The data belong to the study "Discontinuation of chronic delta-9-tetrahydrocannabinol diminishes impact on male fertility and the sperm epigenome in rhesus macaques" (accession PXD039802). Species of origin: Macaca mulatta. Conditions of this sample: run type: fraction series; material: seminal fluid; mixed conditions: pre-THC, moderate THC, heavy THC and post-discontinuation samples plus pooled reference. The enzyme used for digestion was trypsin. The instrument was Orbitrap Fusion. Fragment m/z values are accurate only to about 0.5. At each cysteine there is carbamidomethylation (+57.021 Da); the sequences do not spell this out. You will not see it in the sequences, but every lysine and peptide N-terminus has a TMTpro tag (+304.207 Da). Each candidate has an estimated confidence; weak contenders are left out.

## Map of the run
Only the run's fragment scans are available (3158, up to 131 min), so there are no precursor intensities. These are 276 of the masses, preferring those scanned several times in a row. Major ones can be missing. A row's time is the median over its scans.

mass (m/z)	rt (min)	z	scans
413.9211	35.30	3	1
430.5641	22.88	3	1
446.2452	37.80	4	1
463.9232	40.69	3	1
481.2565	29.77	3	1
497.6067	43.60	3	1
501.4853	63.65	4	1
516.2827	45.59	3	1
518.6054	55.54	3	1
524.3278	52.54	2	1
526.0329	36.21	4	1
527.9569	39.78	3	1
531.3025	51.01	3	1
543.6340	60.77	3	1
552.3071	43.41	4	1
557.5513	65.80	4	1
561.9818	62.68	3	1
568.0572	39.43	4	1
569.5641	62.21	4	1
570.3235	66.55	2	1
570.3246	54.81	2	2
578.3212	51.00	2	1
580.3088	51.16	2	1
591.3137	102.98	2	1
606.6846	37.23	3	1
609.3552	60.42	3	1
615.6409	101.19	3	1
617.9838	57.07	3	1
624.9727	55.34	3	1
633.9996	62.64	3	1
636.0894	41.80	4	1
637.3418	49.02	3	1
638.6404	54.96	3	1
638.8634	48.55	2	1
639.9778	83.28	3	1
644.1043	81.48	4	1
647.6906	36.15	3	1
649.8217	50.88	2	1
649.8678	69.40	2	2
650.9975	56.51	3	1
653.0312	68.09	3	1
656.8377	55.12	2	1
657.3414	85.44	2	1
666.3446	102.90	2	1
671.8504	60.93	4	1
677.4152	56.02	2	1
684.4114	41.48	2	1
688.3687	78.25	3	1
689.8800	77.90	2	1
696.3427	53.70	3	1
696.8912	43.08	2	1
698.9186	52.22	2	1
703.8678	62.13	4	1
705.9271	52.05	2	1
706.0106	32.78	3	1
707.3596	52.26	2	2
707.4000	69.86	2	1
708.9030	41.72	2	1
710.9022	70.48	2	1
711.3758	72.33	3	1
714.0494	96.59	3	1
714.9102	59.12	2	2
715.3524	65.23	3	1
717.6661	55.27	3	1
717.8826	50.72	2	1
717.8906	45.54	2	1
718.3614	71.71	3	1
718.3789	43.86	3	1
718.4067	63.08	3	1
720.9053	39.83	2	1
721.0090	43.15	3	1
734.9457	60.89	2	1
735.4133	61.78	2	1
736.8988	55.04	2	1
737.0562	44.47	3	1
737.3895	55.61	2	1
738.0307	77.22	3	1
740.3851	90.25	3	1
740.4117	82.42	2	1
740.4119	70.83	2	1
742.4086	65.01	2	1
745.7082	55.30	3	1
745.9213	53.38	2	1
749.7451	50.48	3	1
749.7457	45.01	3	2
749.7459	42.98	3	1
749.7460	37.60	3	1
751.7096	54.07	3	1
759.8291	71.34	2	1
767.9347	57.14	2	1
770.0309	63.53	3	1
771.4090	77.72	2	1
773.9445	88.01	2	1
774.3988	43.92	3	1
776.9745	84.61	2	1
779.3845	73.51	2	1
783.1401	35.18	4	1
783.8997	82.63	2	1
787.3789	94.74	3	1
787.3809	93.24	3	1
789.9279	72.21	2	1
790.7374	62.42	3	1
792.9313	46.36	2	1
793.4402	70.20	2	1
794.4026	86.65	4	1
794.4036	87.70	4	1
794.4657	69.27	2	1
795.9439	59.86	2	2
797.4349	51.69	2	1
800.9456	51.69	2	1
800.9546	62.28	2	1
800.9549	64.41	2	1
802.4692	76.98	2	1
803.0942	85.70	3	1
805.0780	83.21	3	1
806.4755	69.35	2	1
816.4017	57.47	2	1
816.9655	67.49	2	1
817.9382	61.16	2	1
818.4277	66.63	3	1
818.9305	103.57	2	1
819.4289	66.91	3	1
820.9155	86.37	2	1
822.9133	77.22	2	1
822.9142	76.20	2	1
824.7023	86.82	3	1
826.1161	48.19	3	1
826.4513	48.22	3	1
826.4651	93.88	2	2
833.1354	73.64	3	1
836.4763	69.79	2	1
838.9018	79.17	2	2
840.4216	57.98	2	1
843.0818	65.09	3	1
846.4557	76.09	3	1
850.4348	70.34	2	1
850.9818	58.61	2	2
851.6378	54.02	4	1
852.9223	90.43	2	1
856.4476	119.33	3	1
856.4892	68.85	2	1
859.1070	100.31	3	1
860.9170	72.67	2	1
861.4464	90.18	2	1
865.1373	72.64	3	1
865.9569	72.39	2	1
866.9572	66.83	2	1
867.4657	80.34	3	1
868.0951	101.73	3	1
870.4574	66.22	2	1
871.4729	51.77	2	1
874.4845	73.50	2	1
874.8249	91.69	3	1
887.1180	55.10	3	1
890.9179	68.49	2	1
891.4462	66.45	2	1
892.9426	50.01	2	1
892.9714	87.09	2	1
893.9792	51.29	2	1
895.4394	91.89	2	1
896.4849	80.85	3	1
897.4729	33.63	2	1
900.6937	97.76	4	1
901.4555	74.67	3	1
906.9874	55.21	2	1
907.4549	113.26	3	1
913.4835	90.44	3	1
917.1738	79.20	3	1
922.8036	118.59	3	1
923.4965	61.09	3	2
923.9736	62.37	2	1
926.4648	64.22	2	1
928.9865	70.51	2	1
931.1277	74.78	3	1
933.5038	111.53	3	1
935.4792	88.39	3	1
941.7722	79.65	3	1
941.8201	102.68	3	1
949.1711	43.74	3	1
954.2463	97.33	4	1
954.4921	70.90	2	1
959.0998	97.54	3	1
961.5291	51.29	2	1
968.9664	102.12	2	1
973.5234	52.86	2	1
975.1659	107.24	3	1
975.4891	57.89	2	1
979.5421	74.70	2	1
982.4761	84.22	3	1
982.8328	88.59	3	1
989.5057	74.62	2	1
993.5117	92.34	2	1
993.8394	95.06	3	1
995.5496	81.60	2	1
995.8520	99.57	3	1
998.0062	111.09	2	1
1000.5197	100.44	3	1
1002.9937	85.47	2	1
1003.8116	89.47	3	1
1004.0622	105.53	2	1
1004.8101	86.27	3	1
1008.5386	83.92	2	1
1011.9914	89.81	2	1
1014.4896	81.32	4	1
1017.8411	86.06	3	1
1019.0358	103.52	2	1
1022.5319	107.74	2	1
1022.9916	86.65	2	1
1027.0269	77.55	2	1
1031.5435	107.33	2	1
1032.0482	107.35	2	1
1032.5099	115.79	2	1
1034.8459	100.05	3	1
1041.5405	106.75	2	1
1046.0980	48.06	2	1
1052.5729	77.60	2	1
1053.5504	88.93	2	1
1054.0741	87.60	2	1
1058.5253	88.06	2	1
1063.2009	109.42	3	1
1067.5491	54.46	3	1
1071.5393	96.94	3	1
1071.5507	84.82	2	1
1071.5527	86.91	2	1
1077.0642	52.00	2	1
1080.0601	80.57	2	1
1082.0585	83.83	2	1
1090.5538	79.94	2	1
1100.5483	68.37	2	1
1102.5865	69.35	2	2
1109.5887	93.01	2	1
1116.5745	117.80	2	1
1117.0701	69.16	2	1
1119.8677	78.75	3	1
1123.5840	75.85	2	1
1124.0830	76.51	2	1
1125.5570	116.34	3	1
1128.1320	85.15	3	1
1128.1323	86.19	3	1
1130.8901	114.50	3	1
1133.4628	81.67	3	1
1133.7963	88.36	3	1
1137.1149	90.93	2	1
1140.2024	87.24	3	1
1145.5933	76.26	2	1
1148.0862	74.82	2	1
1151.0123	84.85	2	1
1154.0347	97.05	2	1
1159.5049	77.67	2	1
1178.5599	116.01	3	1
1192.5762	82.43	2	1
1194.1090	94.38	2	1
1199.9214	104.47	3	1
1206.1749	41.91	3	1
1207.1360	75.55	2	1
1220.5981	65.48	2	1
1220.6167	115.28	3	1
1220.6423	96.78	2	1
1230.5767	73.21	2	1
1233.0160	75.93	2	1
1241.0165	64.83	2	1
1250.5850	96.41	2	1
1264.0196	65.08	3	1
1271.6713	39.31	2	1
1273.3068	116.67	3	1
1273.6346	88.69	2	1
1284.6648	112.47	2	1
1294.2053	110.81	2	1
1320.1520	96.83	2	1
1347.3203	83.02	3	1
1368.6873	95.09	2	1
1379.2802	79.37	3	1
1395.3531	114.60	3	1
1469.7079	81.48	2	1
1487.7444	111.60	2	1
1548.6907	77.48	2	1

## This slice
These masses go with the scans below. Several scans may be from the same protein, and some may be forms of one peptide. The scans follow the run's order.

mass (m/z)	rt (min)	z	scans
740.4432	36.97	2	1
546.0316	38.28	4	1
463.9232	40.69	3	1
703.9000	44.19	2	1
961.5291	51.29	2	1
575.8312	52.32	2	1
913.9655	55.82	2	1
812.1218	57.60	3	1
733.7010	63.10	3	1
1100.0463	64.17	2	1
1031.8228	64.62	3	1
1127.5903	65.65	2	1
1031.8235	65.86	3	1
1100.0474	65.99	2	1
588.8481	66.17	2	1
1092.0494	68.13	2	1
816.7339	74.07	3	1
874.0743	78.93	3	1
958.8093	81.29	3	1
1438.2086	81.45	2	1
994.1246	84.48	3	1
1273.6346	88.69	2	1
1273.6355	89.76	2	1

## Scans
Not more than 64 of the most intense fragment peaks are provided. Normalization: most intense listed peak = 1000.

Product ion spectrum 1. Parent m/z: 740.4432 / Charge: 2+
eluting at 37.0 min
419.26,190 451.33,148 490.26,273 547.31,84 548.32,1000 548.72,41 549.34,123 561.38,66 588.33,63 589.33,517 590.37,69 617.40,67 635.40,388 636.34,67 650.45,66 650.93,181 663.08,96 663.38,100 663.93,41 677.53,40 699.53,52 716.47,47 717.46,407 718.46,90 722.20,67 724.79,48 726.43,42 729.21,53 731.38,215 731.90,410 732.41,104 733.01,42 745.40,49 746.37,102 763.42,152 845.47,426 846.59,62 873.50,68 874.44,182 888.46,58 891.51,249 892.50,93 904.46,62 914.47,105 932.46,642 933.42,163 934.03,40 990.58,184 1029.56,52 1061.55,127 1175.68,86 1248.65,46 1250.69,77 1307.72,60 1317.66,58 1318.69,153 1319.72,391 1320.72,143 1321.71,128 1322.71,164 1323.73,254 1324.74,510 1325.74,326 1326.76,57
Labelled peaks: b1 at 419.26, y1 at 451.33, b2 at 490.26, y2 at 548.32, a3 at 561.38, b3 at 589.33, b3 iso1 at 590.37, y3-H2O at 617.40, y3 at 635.40, y3 iso1 at 636.34, b4-H2O at 699.53, b4 at 717.46, b4 iso1 at 718.46, parent-H2O(2+) at 731.90, y4-H2O at 745.40, y4-NH3 at 746.37, y4 at 763.42, b5 at 845.47, b5 iso1 at 846.59, y5-H2O at 873.50, y5-NH3 at 874.44, y5 at 891.51, y5 iso1 at 892.50, a6 at 904.46, b6-H2O at 914.47, b6 at 932.46, b6 iso1 at 933.42, y6 at 990.58, b7 at 1029.56, y7 at 1061.55
Peptide candidates:
1. NAVQQSPK [99%]
Source protein: Ig-like domain-containing protein (H9H2V9)

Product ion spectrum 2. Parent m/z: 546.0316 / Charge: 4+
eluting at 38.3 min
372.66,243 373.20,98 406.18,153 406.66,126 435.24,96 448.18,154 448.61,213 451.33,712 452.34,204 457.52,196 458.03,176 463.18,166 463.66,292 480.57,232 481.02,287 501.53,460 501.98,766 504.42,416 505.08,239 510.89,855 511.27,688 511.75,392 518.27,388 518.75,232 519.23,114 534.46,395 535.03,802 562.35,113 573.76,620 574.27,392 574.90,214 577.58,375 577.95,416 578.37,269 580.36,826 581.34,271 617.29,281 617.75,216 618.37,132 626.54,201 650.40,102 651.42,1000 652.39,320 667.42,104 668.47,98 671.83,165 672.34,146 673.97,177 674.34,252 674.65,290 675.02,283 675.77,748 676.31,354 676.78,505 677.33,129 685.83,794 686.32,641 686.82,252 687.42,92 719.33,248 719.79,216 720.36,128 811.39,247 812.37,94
Labelled peaks: y1 at 451.33, y1 iso1 at 452.34, a2 at 504.42, b7(2+) at 573.76, y2 at 580.36, y2 iso1 at 581.34, b8(2+) at 617.29, y3 at 651.42, y3 iso1 at 652.39, b9(2+) at 685.83, y9(2+) at 719.33, y4 at 811.39, y4 iso1 at 812.37
Peptide candidates:
1. RAPDICESHCAEK [99%]
Source protein: Colipase like 1 (CLPSL1, F6SG56)

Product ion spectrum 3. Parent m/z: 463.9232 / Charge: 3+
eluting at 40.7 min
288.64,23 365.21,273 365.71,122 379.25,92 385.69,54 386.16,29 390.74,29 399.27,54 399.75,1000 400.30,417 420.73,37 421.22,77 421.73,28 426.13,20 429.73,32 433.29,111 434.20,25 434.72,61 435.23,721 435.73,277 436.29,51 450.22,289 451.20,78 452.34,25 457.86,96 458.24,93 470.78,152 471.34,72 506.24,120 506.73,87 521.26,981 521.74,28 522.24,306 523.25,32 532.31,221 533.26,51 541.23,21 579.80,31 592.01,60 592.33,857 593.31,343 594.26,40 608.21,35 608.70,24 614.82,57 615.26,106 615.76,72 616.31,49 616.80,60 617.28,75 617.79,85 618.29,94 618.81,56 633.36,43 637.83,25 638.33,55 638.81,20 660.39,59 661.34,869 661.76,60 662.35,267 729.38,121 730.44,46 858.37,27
Labelled peaks: y7(2+) at 365.21, y3 at 379.25, b5(2+) at 399.75, y8(2+) at 429.73, b2 at 433.29, b2 iso1 at 434.20, b6(2+) at 435.23, y4 at 450.22, y4 iso1 at 451.20, parent-H2O(3+) at 458.24, b8(2+) at 506.73, y5 at 521.26, b3 at 532.31, b3 iso1 at 533.26, b9(2+) at 579.80, y6 at 592.33, y6 iso1 at 593.31, b4 at 661.34, y7 at 729.38, y7 iso1 at 730.44, y8 at 858.37
Peptide candidates:
1. GAVEHAAAFGR [99%]
Source protein: Glyoxalase domain-containing protein 4 (GLOD4, H9EV69)

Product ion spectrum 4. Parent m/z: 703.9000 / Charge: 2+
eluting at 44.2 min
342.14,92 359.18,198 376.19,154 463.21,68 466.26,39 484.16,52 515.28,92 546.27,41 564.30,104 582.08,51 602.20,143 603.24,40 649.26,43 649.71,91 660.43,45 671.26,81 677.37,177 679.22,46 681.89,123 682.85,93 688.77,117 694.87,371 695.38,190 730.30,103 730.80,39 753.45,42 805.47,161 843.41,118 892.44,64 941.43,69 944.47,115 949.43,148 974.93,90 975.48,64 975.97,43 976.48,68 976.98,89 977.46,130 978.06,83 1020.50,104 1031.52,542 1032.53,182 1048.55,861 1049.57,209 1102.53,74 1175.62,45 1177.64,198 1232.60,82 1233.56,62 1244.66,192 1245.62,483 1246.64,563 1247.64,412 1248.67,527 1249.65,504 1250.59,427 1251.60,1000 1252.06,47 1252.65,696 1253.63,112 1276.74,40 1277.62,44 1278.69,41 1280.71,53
Labelled peaks: y3-NH3 at 342.14, y3 at 359.18, b1 at 376.19, b2 at 463.21, y5 at 515.28, b3-H2O at 546.27, b3 at 564.30, y6 at 602.20, y6 iso1 at 603.24, b4 at 677.37, parent-H2O(2+) at 694.87, y7 at 730.30, b5 at 805.47, y8 at 843.41, b6 at 892.44, y9 at 944.47, b7 at 949.43, y10 at 1031.52, y10 iso1 at 1032.53, b8 at 1048.55, b8 iso1 at 1049.57, b10 at 1232.60, b10 iso1 at 1233.56
Peptide candidates:
1. ASTLQSGVPSR [99%]
Source protein: IGKV1-25*01 (IGKV1-25, A0AA48P8S7)

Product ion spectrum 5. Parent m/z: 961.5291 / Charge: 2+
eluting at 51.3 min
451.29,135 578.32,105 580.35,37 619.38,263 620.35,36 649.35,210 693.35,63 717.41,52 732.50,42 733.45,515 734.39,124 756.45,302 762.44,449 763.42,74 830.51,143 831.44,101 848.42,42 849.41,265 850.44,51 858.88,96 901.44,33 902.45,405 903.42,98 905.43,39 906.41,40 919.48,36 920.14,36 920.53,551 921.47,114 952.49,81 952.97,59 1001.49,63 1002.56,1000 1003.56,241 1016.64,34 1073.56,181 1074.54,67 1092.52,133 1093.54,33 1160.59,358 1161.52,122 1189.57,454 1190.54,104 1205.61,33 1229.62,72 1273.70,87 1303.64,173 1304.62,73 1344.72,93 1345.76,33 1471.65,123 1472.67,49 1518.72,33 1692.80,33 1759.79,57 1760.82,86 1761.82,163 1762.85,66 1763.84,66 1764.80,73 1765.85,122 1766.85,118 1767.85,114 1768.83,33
Labelled peaks: y1 at 451.29, b3 at 578.32, y3 at 619.38, y3 iso1 at 620.35, b4 at 649.35, y4 at 733.45, b5 at 762.44, b5 iso1 at 763.42, y5-H2O at 830.51, y5 at 848.42, b6 at 849.41, b6 iso1 at 850.44, b7-H2O at 902.45, b7-H2O iso1 at 903.42, y6 at 905.43, b7 at 920.53, b7 iso1 at 921.47, parent-H2O(2+) at 952.49, y7 at 1002.56, y7 iso1 at 1003.56, y8 at 1073.56, b9 at 1074.54, y9 at 1160.59, y9 iso1 at 1161.52, b10 at 1189.57, b10 iso1 at 1190.54, y10 at 1273.70, b11 at 1303.64, b11 iso1 at 1304.62, y11 at 1344.72, y11 iso1 at 1345.76, b13 at 1471.65, b13 iso1 at 1472.67
Peptide candidates:
1. GSEAISAPGDNPAK [99%]
Source protein: Complement C1r subcomponent-like protein (C1RL, H9EXP2)

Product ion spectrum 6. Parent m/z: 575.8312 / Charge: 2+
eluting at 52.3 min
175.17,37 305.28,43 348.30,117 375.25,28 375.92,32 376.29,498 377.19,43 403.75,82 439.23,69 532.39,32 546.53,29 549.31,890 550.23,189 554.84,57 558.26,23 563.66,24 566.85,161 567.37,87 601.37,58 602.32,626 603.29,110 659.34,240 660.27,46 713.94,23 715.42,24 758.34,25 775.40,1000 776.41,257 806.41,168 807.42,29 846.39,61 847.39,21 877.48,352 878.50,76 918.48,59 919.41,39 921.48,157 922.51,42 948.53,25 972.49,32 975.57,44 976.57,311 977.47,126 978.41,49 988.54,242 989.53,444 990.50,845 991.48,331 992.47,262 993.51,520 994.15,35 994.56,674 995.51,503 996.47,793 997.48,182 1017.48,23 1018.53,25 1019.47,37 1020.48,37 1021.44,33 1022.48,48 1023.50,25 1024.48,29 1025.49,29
Labelled peaks: y1 at 175.17, a1 at 348.30, b1 at 376.29, b1 iso1 at 377.19, y5 at 549.31, y5 iso1 at 550.23, parent-H2O(2+) at 566.85, b3 at 602.32, b3 iso1 at 603.29, b4 at 659.34, y7-NH3 at 758.34, y7 at 775.40, y7 iso1 at 776.41, b5 at 806.41, b5 iso1 at 807.42, b6 at 877.48, b6 iso1 at 878.50, a7 at 948.53, b7 at 976.57, b7 iso1 at 977.47
Peptide candidates:
1. APEGFAVR [99%]
Source protein: Complement C1r subcomponent-like protein (C1RL, H9EXP2)

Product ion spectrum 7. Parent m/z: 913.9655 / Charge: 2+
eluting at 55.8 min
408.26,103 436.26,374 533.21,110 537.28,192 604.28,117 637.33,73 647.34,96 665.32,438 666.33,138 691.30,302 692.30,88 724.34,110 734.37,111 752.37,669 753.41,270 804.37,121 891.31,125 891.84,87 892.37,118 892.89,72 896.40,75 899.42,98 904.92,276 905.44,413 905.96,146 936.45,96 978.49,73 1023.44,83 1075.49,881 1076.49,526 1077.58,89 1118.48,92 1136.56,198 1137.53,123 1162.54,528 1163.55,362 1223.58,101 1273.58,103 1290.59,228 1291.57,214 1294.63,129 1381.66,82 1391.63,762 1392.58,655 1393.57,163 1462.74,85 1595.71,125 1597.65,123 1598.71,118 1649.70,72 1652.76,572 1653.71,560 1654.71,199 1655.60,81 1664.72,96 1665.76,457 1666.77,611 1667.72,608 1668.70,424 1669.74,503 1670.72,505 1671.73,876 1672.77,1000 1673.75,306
Labelled peaks: a1 at 408.26, b1 at 436.26, y5 at 533.21, b2 at 537.28, y6 at 604.28, a3 at 637.33, b3-H2O at 647.34, b3 at 665.32, b3 iso1 at 666.33, y7 at 691.30, y7 iso1 at 692.30, a4 at 724.34, b4-H2O at 734.37, b4 at 752.37, b4 iso1 at 753.41, y8 at 804.37, y9 at 891.31, parent-H2O(2+) at 904.92, b6 at 936.45, y10 at 978.49, b7 at 1023.44, y11 at 1075.49, y11 iso1 at 1076.49, b8-H2O at 1118.48, b8 at 1136.56, b8 iso1 at 1137.53, y12 at 1162.54, y12 iso1 at 1163.55, b9 at 1223.58, y13-NH3 at 1273.58, y13 at 1290.59, y13 iso1 at 1291.57, b10 at 1294.63, b11 at 1381.66, y14 at 1391.63, y14 iso1 at 1392.58, b12-H2O at 1462.74, b14 at 1652.76, b14 iso1 at 1653.71
Peptide candidates:
1. MTQSPSSLSASVGDR [99%]
Source protein: IGKV1-25*01 (IGKV1-25, A0AA48P8S7)

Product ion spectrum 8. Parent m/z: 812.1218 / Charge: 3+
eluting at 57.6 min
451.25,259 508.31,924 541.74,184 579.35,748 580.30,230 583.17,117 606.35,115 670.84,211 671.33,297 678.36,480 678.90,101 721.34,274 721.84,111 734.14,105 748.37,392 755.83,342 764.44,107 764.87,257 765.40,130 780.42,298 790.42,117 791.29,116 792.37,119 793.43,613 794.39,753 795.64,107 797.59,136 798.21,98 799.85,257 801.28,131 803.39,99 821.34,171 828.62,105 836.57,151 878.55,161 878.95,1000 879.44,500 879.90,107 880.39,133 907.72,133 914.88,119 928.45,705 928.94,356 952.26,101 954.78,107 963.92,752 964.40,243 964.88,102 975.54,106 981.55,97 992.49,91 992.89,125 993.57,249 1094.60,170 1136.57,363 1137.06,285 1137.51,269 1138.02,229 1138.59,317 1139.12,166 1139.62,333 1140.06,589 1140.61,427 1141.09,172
Labelled peaks: y1 at 451.25, y2 at 508.31, b4(2+) at 541.74, y3 at 579.35, y3 iso1 at 580.30, b5(2+) at 606.35, b6(2+) at 670.84, y4 at 678.36, b7(2+) at 721.34, b8-H2O(2+) at 755.83, b8(2+) at 764.87, y5 at 793.43, b9(2+) at 821.34, b10(2+) at 878.95, b11(2+) at 928.45, b12(2+) at 963.92, y7 at 993.57, y8 at 1094.60
Peptide candidates:
1. ESKEEETSIDVAGK [99%]
Source protein: Monocarboxylate transporter 1 (SLC16A1, G7MII6)

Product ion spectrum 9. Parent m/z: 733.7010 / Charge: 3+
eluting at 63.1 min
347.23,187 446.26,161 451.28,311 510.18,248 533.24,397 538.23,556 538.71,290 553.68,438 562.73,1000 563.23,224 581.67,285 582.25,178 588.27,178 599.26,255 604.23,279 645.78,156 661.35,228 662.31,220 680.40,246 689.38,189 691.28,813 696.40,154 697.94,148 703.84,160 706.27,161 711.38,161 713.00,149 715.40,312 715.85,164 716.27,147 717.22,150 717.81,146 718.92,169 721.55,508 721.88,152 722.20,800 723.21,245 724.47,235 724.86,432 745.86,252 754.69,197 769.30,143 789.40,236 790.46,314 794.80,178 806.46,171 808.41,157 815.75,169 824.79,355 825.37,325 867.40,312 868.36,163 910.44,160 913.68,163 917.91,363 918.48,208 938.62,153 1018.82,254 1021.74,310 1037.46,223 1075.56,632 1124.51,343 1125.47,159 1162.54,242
Against scan 7, the neutral mass is about 372.16 Da heavier. Shared peaks include scan 7's y6, y7, y11 and y12. Moved by the same mass: scan 7's b1 to 808.41 (b4 here), b3 to 1037.46 (b6 here), b4 to 1124.51 (b7 here).
Labelled peaks: y3 at 347.23, y4 or y9(2+) at 446.26, y5 or b2 at 533.24, y11(2+) at 538.23, y12(2+) at 581.67, y6 at 604.23, y13(2+) or b9-H2O(2+) at 645.78, b3 at 661.35, b10-H2O(2+) at 689.38, y7 at 691.28, y14(2+) at 696.40, b11-H2O(2+) at 745.86, b12-H2O(2+) at 789.40, b4 at 808.41, b13-H2O(2+) or y16-H2O(2+) at 824.79, b15-H2O(2+) at 917.91, b6 at 1037.46, y11 at 1075.56, b7 at 1124.51, b7 iso1 at 1125.47, y12 at 1162.54
Peptide candidates:
1. DIQM[+15.9949]TQSPSSLSASVGDR [99%]
Source protein: IGKV1-25*01 (IGKV1-25, A0AA48P8S7)

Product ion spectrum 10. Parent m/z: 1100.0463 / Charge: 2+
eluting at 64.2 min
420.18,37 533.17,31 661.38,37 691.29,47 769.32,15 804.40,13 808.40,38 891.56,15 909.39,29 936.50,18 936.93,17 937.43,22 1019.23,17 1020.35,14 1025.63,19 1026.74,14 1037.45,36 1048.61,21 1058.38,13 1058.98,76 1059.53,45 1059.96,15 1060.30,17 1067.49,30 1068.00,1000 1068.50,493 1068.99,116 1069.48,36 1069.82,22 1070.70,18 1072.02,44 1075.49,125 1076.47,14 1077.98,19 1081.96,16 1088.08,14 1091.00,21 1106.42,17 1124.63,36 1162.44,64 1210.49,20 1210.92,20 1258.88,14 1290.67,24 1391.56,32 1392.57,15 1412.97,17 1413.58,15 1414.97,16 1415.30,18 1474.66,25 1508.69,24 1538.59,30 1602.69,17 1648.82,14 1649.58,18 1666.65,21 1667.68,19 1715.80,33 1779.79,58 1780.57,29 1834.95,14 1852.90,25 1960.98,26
The same neutral mass as scan 9, at another charge. The peaks in common include scan 9's b3, b4, b6, b7, y7, y11 and y12.
Labelled peaks: b1 at 420.18, b3 at 661.38, y7 at 691.29, y8 at 804.40, b4 at 808.40, b5 at 909.39, b6 at 1037.45, y11 at 1075.49, y11 iso1 at 1076.47, parent-H2O(2+) at 1091.00, b7 at 1124.63, y12 at 1162.44, y14 at 1391.56, y14 iso1 at 1392.57, b11 at 1508.69, y15 at 1538.59, y17 at 1779.79, b15 at 1852.90
Peptide candidates:
1. DIQM[+15.9949]TQSPSSLSASVGDR [99%]
Source protein: IGKV1-25*01 (IGKV1-25, A0AA48P8S7)

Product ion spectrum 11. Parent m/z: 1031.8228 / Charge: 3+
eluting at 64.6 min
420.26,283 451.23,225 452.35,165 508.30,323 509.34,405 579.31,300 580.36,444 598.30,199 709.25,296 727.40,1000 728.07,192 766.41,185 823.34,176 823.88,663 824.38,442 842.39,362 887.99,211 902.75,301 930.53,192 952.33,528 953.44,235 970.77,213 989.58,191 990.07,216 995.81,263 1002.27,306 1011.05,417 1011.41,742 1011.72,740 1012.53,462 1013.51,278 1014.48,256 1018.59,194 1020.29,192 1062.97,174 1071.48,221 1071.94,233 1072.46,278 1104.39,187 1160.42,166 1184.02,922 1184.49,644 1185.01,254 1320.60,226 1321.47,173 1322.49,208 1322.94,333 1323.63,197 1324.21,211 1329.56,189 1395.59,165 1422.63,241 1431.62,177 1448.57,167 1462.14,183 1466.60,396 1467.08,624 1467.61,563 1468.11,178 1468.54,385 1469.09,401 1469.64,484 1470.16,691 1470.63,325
Labelled peaks: b1 at 420.26, y1 at 451.23, y2-H2O at 580.36, y2 at 598.30, y3 at 727.40, b7(2+) at 766.41, b8(2+) at 823.88, y4 at 842.39, b5 at 952.33, b5 iso1 at 953.44, b11(2+) at 995.81, y5 at 1002.27, y12(2+) at 1071.94, y7 at 1160.42, b14(2+) at 1184.02, y8 at 1320.60, y8 iso1 at 1321.47, b16(2+) at 1322.49, y9 at 1448.57
Peptide candidates:
1. DQECDKFNQCGTCN[+0.9840]EFK [99%]
Source protein: Cathepsin Z (CTSZ, G7N4B3)

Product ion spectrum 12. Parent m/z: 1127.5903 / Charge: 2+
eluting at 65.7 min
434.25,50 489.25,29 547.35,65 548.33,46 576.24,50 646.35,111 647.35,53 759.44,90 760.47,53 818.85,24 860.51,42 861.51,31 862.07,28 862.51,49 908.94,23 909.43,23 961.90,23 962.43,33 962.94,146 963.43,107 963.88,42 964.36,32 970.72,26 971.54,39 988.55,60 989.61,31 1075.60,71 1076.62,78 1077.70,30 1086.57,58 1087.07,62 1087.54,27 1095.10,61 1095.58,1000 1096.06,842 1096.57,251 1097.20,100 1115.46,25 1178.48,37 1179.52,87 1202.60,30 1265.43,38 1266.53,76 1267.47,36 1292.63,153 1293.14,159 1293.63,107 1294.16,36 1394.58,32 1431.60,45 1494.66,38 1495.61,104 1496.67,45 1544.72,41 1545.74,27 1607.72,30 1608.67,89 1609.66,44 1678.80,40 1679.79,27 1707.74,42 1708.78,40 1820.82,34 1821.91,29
Labelled peaks: no ion series assigned
Peptide candidates: no confident match

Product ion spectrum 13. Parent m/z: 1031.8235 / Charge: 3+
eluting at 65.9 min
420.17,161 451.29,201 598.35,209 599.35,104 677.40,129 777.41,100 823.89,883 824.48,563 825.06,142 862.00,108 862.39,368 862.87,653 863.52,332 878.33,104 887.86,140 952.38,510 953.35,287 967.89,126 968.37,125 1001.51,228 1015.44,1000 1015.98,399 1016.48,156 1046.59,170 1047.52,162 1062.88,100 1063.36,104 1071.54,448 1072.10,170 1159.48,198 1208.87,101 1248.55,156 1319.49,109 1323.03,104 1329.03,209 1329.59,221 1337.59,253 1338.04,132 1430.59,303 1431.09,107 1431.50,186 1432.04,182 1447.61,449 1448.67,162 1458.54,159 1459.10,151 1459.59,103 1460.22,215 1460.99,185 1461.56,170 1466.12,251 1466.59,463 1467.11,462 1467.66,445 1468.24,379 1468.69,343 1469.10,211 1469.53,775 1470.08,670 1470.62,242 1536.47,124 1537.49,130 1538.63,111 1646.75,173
The same precursor as scan 11. A modification may sit on another residue here, which would move the fragments between the two sites. Shared peaks include that scan's b1, b5, b8(2+), y1, y2 and y12(2+).
Labelled peaks: b1 at 420.17, y1 at 451.29, y2 at 598.35, y2 iso1 at 599.35, b3 at 677.40, b8(2+) at 823.89, b9(2+) at 887.86, b5 at 952.38, b5 iso1 at 953.35, b10(2+) at 967.89, y5 at 1001.51, y12(2+) at 1071.54, y7 at 1159.48, y14(2+) at 1208.87, b15(2+) at 1248.55, y8 at 1319.49, y16(2+) at 1337.59, y9 at 1447.61, y9 iso1 at 1448.67, b8 at 1646.75
Peptide candidates:
1. DQECDKFN[+0.9840]QCGTCNEFK [90%]
2. DQECDKFNQ[+0.9840]CGTCNEFK [5%]
Localization is not certain.
Source protein: Cathepsin Z (CTSZ, G7N4B3)

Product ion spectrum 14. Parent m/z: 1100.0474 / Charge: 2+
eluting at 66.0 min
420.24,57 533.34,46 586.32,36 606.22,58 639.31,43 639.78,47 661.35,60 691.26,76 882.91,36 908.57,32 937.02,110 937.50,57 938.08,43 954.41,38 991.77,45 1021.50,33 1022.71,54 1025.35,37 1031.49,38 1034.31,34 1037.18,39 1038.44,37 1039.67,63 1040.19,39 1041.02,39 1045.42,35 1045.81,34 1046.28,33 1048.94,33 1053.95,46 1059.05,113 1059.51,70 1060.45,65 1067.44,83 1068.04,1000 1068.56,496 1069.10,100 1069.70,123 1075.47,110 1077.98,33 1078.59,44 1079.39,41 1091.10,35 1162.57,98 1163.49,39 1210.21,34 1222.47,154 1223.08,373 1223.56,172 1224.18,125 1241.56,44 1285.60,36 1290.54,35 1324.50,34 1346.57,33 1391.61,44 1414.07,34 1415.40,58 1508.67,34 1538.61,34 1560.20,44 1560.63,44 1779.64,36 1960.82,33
The same neutral mass as scan 9, in a different charge state, but 3 min later. Shared peaks include that scan's b3, y7, y11 and y12.
Labelled peaks: b1 at 420.24, y6-H2O at 586.32, b3 at 661.35, y7 at 691.26, y11 at 1075.47, parent-H2O(2+) at 1091.10, y12 at 1162.57, y12 iso1 at 1163.49, y14 at 1391.61, b11 at 1508.67, y15 at 1538.61
Peptide candidates:
1. DIQM[+15.9949]TQSPSSLSASVGDR [90%]
Source protein: IGKV1-25*01 (IGKV1-25, A0AA48P8S7)

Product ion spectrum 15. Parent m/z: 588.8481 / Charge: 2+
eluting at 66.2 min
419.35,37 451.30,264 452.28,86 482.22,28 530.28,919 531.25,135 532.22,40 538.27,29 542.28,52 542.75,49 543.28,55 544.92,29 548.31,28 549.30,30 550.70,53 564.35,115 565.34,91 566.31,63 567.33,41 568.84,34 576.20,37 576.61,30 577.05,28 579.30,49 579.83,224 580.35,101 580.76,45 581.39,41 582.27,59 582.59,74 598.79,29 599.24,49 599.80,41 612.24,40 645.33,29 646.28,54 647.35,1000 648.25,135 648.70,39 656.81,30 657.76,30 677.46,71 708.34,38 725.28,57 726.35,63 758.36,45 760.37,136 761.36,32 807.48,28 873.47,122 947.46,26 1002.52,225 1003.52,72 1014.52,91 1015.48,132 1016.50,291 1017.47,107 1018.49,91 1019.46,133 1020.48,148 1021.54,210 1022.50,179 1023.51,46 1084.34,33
Labelled peaks: b1 at 419.35, y4 at 530.28, y4 iso1 at 531.25, parent-H2O(2+) at 579.83, y5 at 645.33, b3 at 647.35, b3 iso1 at 648.25, y6 at 758.36, b4 at 760.37, b4 iso1 at 761.36, b5 at 873.47, b6 at 1002.52, b6 iso1 at 1003.52
Peptide candidates:
1. NIDILER [99%]
Source protein: Vanin 2 (VNN2, A0A5F7ZPM4)

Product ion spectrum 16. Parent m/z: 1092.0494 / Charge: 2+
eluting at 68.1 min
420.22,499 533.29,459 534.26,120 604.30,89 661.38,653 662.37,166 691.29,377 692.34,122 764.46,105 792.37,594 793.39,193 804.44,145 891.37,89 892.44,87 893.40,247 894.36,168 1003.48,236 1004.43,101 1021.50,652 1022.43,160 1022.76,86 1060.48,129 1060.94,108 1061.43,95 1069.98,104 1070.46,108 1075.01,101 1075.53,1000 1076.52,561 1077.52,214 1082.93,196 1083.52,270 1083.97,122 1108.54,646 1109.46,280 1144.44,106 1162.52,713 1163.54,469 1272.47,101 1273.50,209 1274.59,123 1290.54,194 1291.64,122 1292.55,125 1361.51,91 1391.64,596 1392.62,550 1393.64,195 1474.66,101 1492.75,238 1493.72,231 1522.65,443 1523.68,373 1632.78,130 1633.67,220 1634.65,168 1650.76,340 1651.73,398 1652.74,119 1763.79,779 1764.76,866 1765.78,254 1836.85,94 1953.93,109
Compared with scan 10, this peptide measures about 15.99 Da lighter. The peaks in common include that scan's b1, b3, y7, y8, y11, y12 and y14. Moved by the same mass: scan 10's b4 to 792.37, b5 to 893.40, b6 to 1021.50, b7 to 1108.54, b11 to 1492.75.
Labelled peaks: b1 at 420.22, b2 or y5 at 533.29, y6 at 604.30, b3 at 661.38, b3 iso1 at 662.37, y7 at 691.29, y7 iso1 at 692.34, a4 at 764.46, b4 at 792.37, b4 iso1 at 793.39, y8 at 804.44, y9 at 891.37, b5 at 893.40, b5 iso1 at 894.36, b6-H2O at 1003.48, b6 at 1021.50, b6 iso1 at 1022.43, y11 at 1075.53, y11 iso1 at 1076.52, parent-H2O(2+) at 1082.93, b7 at 1108.54, b7 iso1 at 1109.46, y12-H2O at 1144.44, y12 at 1162.52, y12 iso1 at 1163.54, y13-NH3 at 1273.50, y13 at 1290.54, y13 iso1 at 1291.64, b9 at 1292.55, y14 at 1391.64, y14 iso1 at 1392.62, b11-H2O at 1474.66, b11 at 1492.75, b11 iso1 at 1493.72, y15 at 1522.65, y15 iso1 at 1523.68, b13-H2O at 1632.78, y16-NH3 at 1633.67, y16-NH3 iso1 at 1634.65, y16 at 1650.76, y16 iso1 at 1651.73, y17 at 1763.79, y17 iso1 at 1764.76, b15 at 1836.85
Peptide candidates:
1. DIQMTQSPSSLSASVGDR [99%]
Source protein: IGKV1-25*01 (IGKV1-25, A0AA48P8S7)

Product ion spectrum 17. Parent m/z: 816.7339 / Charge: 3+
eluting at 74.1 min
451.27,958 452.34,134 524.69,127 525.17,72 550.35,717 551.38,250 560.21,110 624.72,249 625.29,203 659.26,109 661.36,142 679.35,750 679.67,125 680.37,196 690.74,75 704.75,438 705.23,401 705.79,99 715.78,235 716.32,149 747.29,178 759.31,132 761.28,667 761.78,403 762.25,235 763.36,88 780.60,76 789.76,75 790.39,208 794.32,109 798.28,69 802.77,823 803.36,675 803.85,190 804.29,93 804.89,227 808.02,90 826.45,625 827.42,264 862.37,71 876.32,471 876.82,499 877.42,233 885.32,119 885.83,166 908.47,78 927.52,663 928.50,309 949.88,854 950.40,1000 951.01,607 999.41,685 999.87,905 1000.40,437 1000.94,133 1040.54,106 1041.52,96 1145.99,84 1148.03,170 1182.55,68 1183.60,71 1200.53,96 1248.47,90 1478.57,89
Labelled peaks: y1 at 451.27, y1 iso1 at 452.34, b6(2+) at 524.69, y2 at 550.35, y2 iso1 at 551.38, b7(2+) at 560.21, b8(2+) at 624.72, y3-H2O at 661.36, y3 at 679.35, b9(2+) at 704.75, b4 at 759.31, b10(2+) at 761.28, b11-H2O(2+) at 802.77, y4 at 826.45, y4 iso1 at 827.42, b12-H2O(2+) at 876.32, b12(2+) at 885.83, y5 at 927.52, y5 iso1 at 928.50, b13(2+) at 950.40, b14(2+) at 999.87, y6 at 1040.54, y7-H2O at 1182.55, y7-NH3 at 1183.60, y7 at 1200.53, b8 at 1248.47
Peptide candidates:
1. MEGHCEAECLTFEVK [99%]
Source protein: Beta-defensin (LOC100423381, A0A5F8ALR7)

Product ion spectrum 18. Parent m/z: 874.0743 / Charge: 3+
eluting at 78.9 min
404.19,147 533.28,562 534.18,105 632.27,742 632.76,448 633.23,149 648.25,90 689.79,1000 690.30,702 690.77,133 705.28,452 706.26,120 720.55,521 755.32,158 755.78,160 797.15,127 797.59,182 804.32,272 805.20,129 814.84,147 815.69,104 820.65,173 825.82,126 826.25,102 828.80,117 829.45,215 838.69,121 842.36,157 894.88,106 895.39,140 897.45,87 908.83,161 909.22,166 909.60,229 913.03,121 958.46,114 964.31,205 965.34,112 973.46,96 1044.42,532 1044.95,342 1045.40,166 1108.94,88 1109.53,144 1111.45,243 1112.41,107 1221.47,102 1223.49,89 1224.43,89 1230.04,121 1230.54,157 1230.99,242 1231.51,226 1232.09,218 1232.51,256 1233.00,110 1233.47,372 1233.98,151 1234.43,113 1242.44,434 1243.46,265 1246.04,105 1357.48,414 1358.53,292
Labelled peaks: y3 at 404.19, y4 at 533.28, y4 iso1 at 534.18, b8(2+) at 632.27, y5 at 648.25, b9(2+) at 689.79, y6 at 705.28, y6 iso1 at 706.26, b10(2+) at 755.78, y7 at 804.32, y7 iso1 at 805.20, b11(2+) at 828.80, b5-NH3 at 897.45, b12(2+) at 908.83, b13(2+) at 958.46, y8 at 964.31, y8 iso1 at 965.34, b15(2+) at 1044.42, b16(2+) at 1108.94, y9 at 1111.45, y9 iso1 at 1112.41, b18(2+) at 1223.49, y10 at 1242.44, y10 iso1 at 1243.46, y11 at 1357.48, y11 iso1 at 1358.53
Peptide candidates:
1. QRPEVFSDDMFCVGDETQR [99%]
Source protein: Complement C1r subcomponent-like protein (C1RL, H9EXP2)

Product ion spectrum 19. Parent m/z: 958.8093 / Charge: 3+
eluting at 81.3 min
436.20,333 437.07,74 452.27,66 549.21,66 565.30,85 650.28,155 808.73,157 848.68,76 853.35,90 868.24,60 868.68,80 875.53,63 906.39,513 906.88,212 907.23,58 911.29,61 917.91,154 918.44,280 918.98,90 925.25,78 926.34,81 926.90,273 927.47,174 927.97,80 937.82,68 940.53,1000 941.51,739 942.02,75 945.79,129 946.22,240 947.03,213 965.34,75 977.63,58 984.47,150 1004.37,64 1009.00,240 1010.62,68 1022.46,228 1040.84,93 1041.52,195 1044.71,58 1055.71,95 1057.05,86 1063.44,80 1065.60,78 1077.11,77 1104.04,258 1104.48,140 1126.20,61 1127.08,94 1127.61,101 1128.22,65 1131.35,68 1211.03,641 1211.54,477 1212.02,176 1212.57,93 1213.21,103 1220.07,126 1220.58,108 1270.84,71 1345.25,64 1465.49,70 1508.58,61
Labelled peaks: y3 at 436.20, y3 iso1 at 437.07, y4 at 549.21, y5 at 650.28, b14-H2O(2+) at 868.68, b15-H2O(2+) at 917.91, b15(2+) at 926.90, y8 at 965.34, y9 at 1022.46, b18(2+) at 1063.44, b19-H2O(2+) at 1104.04, b21-H2O(2+) at 1211.03, b21(2+) at 1220.07, b22(2+) at 1270.84, b11 at 1508.58
Peptide candidates:
1. DIQM[+15.9949]TQSPSSLSASVGDTVTITCR [90%]
Source protein: a variant or close relative of IGKV1-25*01 (IGKV1-25, A0AA48P8S7)

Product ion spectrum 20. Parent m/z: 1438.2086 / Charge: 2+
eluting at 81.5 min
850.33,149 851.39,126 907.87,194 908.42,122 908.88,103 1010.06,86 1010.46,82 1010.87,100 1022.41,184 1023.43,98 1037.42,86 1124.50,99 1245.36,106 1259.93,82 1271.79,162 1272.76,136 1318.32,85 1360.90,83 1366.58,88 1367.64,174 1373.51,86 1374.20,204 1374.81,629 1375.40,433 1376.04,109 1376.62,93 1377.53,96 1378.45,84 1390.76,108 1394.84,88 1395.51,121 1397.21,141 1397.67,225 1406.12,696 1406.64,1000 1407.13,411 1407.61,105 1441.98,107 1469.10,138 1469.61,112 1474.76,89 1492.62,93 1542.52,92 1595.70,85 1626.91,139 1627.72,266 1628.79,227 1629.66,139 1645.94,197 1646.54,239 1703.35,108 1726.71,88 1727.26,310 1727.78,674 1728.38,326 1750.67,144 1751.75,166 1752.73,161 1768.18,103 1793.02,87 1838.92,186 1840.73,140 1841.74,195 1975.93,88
Labelled peaks: y7 at 850.33, y9 at 1022.41, y9 iso1 at 1023.43, b6 at 1037.42, b7 at 1124.50, y13 at 1366.58, a10 at 1367.64, b10-H2O at 1377.53, b10 at 1395.51, b12 at 1595.70, y17 at 1750.67, y17 iso1 at 1751.75
Peptide candidates:
1. DIQM[+15.9949]TQSPSSLSASVGDTVTITCR at M+1 [80%]
Source protein: a variant or close relative of IGKV1-25*01 (IGKV1-25, A0AA48P8S7), if the peptide is right

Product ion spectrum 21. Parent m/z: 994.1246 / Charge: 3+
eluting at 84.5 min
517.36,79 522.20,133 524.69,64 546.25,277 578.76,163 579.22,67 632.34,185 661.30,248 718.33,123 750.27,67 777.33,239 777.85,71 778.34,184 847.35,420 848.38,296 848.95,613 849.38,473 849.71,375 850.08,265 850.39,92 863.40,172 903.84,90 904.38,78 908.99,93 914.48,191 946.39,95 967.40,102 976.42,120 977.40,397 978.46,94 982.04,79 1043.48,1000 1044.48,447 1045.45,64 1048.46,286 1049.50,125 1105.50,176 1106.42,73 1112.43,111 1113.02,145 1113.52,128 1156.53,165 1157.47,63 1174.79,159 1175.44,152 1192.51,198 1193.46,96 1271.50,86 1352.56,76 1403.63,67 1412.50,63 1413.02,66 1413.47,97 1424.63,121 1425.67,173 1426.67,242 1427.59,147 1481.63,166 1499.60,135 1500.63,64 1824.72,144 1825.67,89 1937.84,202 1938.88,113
Labelled peaks: b2 at 517.36, y8(2+) at 522.20, b7(2+) at 524.69, y4 at 546.25, y9(2+) at 578.76, b3 at 632.34, y5 at 661.30, y13(2+) at 750.27, y6 at 847.35, y6 iso1 at 848.38, b5 at 863.40, b15-H2O(2+) at 903.84, y7 at 946.39, y17(2+) at 967.40, b6 at 977.40, b6 iso1 at 978.46, y8 at 1043.48, y8 iso1 at 1044.48, b7 at 1048.46, b7 iso1 at 1049.50, b8 at 1105.50, b8 iso1 at 1106.42, y9 at 1156.53, y9 iso1 at 1157.47, y21(2+) at 1174.79, b9 at 1192.51, b9 iso1 at 1193.46, y10 at 1271.50, b10 at 1352.56, b23(2+) at 1403.63, y12-H2O at 1424.63, b11 at 1481.63, y13 at 1499.60, y13 iso1 at 1500.63, b15 at 1824.72, b15 iso1 at 1825.67, b16 at 1937.84, b16 iso1 at 1938.88
Peptide candidates:
1. VLDCANAGSCEGGNDLPVWDYAHR [99%]
Source protein: Cathepsin Z (CTSZ, G7N4B3)

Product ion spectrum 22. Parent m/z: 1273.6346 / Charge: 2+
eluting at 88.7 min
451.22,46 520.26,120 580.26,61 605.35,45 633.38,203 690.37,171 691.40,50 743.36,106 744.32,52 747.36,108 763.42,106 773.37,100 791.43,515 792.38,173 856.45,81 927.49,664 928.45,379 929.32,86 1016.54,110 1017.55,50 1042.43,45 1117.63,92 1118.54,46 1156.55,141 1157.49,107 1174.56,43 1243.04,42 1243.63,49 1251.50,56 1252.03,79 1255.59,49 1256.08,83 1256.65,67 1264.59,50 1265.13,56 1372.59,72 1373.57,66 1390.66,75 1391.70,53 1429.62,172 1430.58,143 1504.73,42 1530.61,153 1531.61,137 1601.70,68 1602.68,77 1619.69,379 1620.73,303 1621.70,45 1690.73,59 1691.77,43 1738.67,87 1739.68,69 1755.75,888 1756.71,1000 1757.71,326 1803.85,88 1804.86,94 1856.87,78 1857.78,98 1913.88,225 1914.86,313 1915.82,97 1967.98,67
Labelled peaks: y3 at 451.22, b3 at 520.26, y4 at 580.26, a4 at 605.35, b4 at 633.38, b5 at 690.37, b5 iso1 at 691.40, y5 at 743.36, y5 iso1 at 744.32, a6 at 763.42, b6-H2O at 773.37, b6 at 791.43, b6 iso1 at 792.38, y6 at 856.45, y7 at 927.49, y7 iso1 at 928.45, b8 at 1016.54, b8 iso1 at 1017.55, y8 at 1042.43, b9 at 1117.63, b9 iso1 at 1118.54, y9 at 1156.55, y9 iso1 at 1157.49, b10 at 1174.56, b11-H2O at 1243.63, parent-H2O(2+) at 1264.59, b12 at 1390.66, b12 iso1 at 1391.70, y12 at 1429.62, y12 iso1 at 1430.58, b13 at 1504.73, y13 at 1530.61, y13 iso1 at 1531.61, b14-H2O at 1601.70, b14-NH3 at 1602.68, b14 at 1619.69, b14 iso1 at 1620.73, b15 at 1690.73, b15 iso1 at 1691.77, y15-NH3 at 1738.67, y15-NH3 iso1 at 1739.68, y15 at 1755.75, y15 iso1 at 1756.71, b16 at 1803.85, b16 iso1 at 1804.86, y16 at 1856.87, y16 iso1 at 1857.78, y17 at 1913.88, y17 iso1 at 1914.86
Peptide candidates:
1. GGTLGTPQTGSENDALYEYLR [99%]
Source protein: C-type lectin domain family 3 member B (CLEC3B, F6T0W5)

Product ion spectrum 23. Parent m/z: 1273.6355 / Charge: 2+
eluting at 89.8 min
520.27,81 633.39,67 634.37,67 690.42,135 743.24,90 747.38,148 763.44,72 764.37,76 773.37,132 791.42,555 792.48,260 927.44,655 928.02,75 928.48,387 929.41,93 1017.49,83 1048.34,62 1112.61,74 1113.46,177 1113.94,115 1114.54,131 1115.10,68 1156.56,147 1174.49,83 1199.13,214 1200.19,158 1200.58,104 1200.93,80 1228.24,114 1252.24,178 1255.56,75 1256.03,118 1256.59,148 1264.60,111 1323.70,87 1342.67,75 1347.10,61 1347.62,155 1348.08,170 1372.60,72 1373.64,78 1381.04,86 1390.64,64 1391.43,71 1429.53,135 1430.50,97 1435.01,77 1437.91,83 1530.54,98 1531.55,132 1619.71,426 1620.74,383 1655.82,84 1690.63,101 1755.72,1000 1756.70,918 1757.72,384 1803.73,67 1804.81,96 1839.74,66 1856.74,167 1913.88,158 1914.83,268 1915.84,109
Same precursor as scan 22. Shared peaks include that scan's y5, y7, y9, y12, y13, y15, y16 and y17.
Labelled peaks: b3 at 520.27, b4 at 633.39, b5 at 690.42, y5 at 743.24, a6 at 763.44, b6-H2O at 773.37, b6 at 791.42, b6 iso1 at 792.48, y7 at 927.44, y9 at 1156.56, b10 at 1174.49, parent-H2O(2+) at 1264.60, b12-NH3 at 1373.64, b12 at 1390.64, y12 at 1429.53, y12 iso1 at 1430.50, y13 at 1530.54, b14 at 1619.71, b14 iso1 at 1620.74, b15 at 1690.63, y15 at 1755.72, y15 iso1 at 1756.70, b16 at 1803.73, y16-NH3 at 1839.74, y16 at 1856.74, y17 at 1913.88
Peptide candidates:
1. GGTLGTPQTGSENDALYEYLR [99%]
Source protein: C-type lectin domain family 3 member B (CLEC3B, F6T0W5)

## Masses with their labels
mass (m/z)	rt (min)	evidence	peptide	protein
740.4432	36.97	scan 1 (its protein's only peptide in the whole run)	NAVQQSPK	Ig-like domain-containing protein (H9H2V9) (rests on one peptide)
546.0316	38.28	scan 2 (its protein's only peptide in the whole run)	RAPDICESHCAEK	CLPSL1 (rests on one peptide)
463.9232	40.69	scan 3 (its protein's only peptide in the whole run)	GAVEHAAAFGR	GLOD4 (rests on one peptide)
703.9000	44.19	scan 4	ASTLQSGVPSR	IGKV1-25
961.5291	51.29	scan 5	GSEAISAPGDNPAK	C1RL
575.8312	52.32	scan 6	APEGFAVR	C1RL
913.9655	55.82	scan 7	MTQSPSSLSASVGDR	IGKV1-25
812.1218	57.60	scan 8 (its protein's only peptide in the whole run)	ESKEEETSIDVAGK	SLC16A1 (rests on one peptide)
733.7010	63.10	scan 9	DIQM[+15.9949]TQSPSSLSASVGDR	IGKV1-25
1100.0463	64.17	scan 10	DIQM[+15.9949]TQSPSSLSASVGDR	IGKV1-25
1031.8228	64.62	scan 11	DQECDKFNQCGTCN[+0.9840]EFK	CTSZ
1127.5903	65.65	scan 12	unknown	-
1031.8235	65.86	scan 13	DQECDKFN[+0.9840]QCGTCNEFK (site uncertain)	CTSZ
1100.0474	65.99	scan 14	DIQM[+15.9949]TQSPSSLSASVGDR	IGKV1-25
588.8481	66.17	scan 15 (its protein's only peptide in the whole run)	NIDILER	VNN2 (rests on one peptide)
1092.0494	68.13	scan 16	DIQMTQSPSSLSASVGDR	IGKV1-25
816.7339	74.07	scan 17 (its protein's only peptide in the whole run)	MEGHCEAECLTFEVK	Beta-defensin (A0A5F8ALR7) (rests on one peptide)
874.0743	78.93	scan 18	QRPEVFSDDMFCVGDETQR	C1RL
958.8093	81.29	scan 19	DIQM[+15.9949]TQSPSSLSASVGDTVTITCR	a variant or close relative of IGKV1-25
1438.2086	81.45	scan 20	DIQM[+15.9949]TQSPSSLSASVGDTVTITCR at M+1 (uncertain)	a variant or close relative of IGKV1-25, if the peptide is right
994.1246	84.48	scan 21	VLDCANAGSCEGGNDLPVWDYAHR	CTSZ
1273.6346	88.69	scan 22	GGTLGTPQTGSENDALYEYLR	CLEC3B
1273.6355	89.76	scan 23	GGTLGTPQTGSENDALYEYLR	CLEC3B

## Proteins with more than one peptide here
- Scans 4, 7, 9, 10, 14, 16 and 19: 4 peptides of IGKV1-25*01 (IGKV1-25, A0AA48P8S7) or of its close relatives. Scan 20 may belong here too.
- Scans 5, 6 and 18: 3 peptides of Complement C1r subcomponent-like protein (C1RL, H9EXP2). These scans cover residues 73-80, 177-190 and 410-428 of its 487 residues.
- Scans 11, 13 and 21: 2 peptides of Cathepsin Z (CTSZ, G7N4B3). These scans cover residues 123-146 and 161-177 of its 303 residues.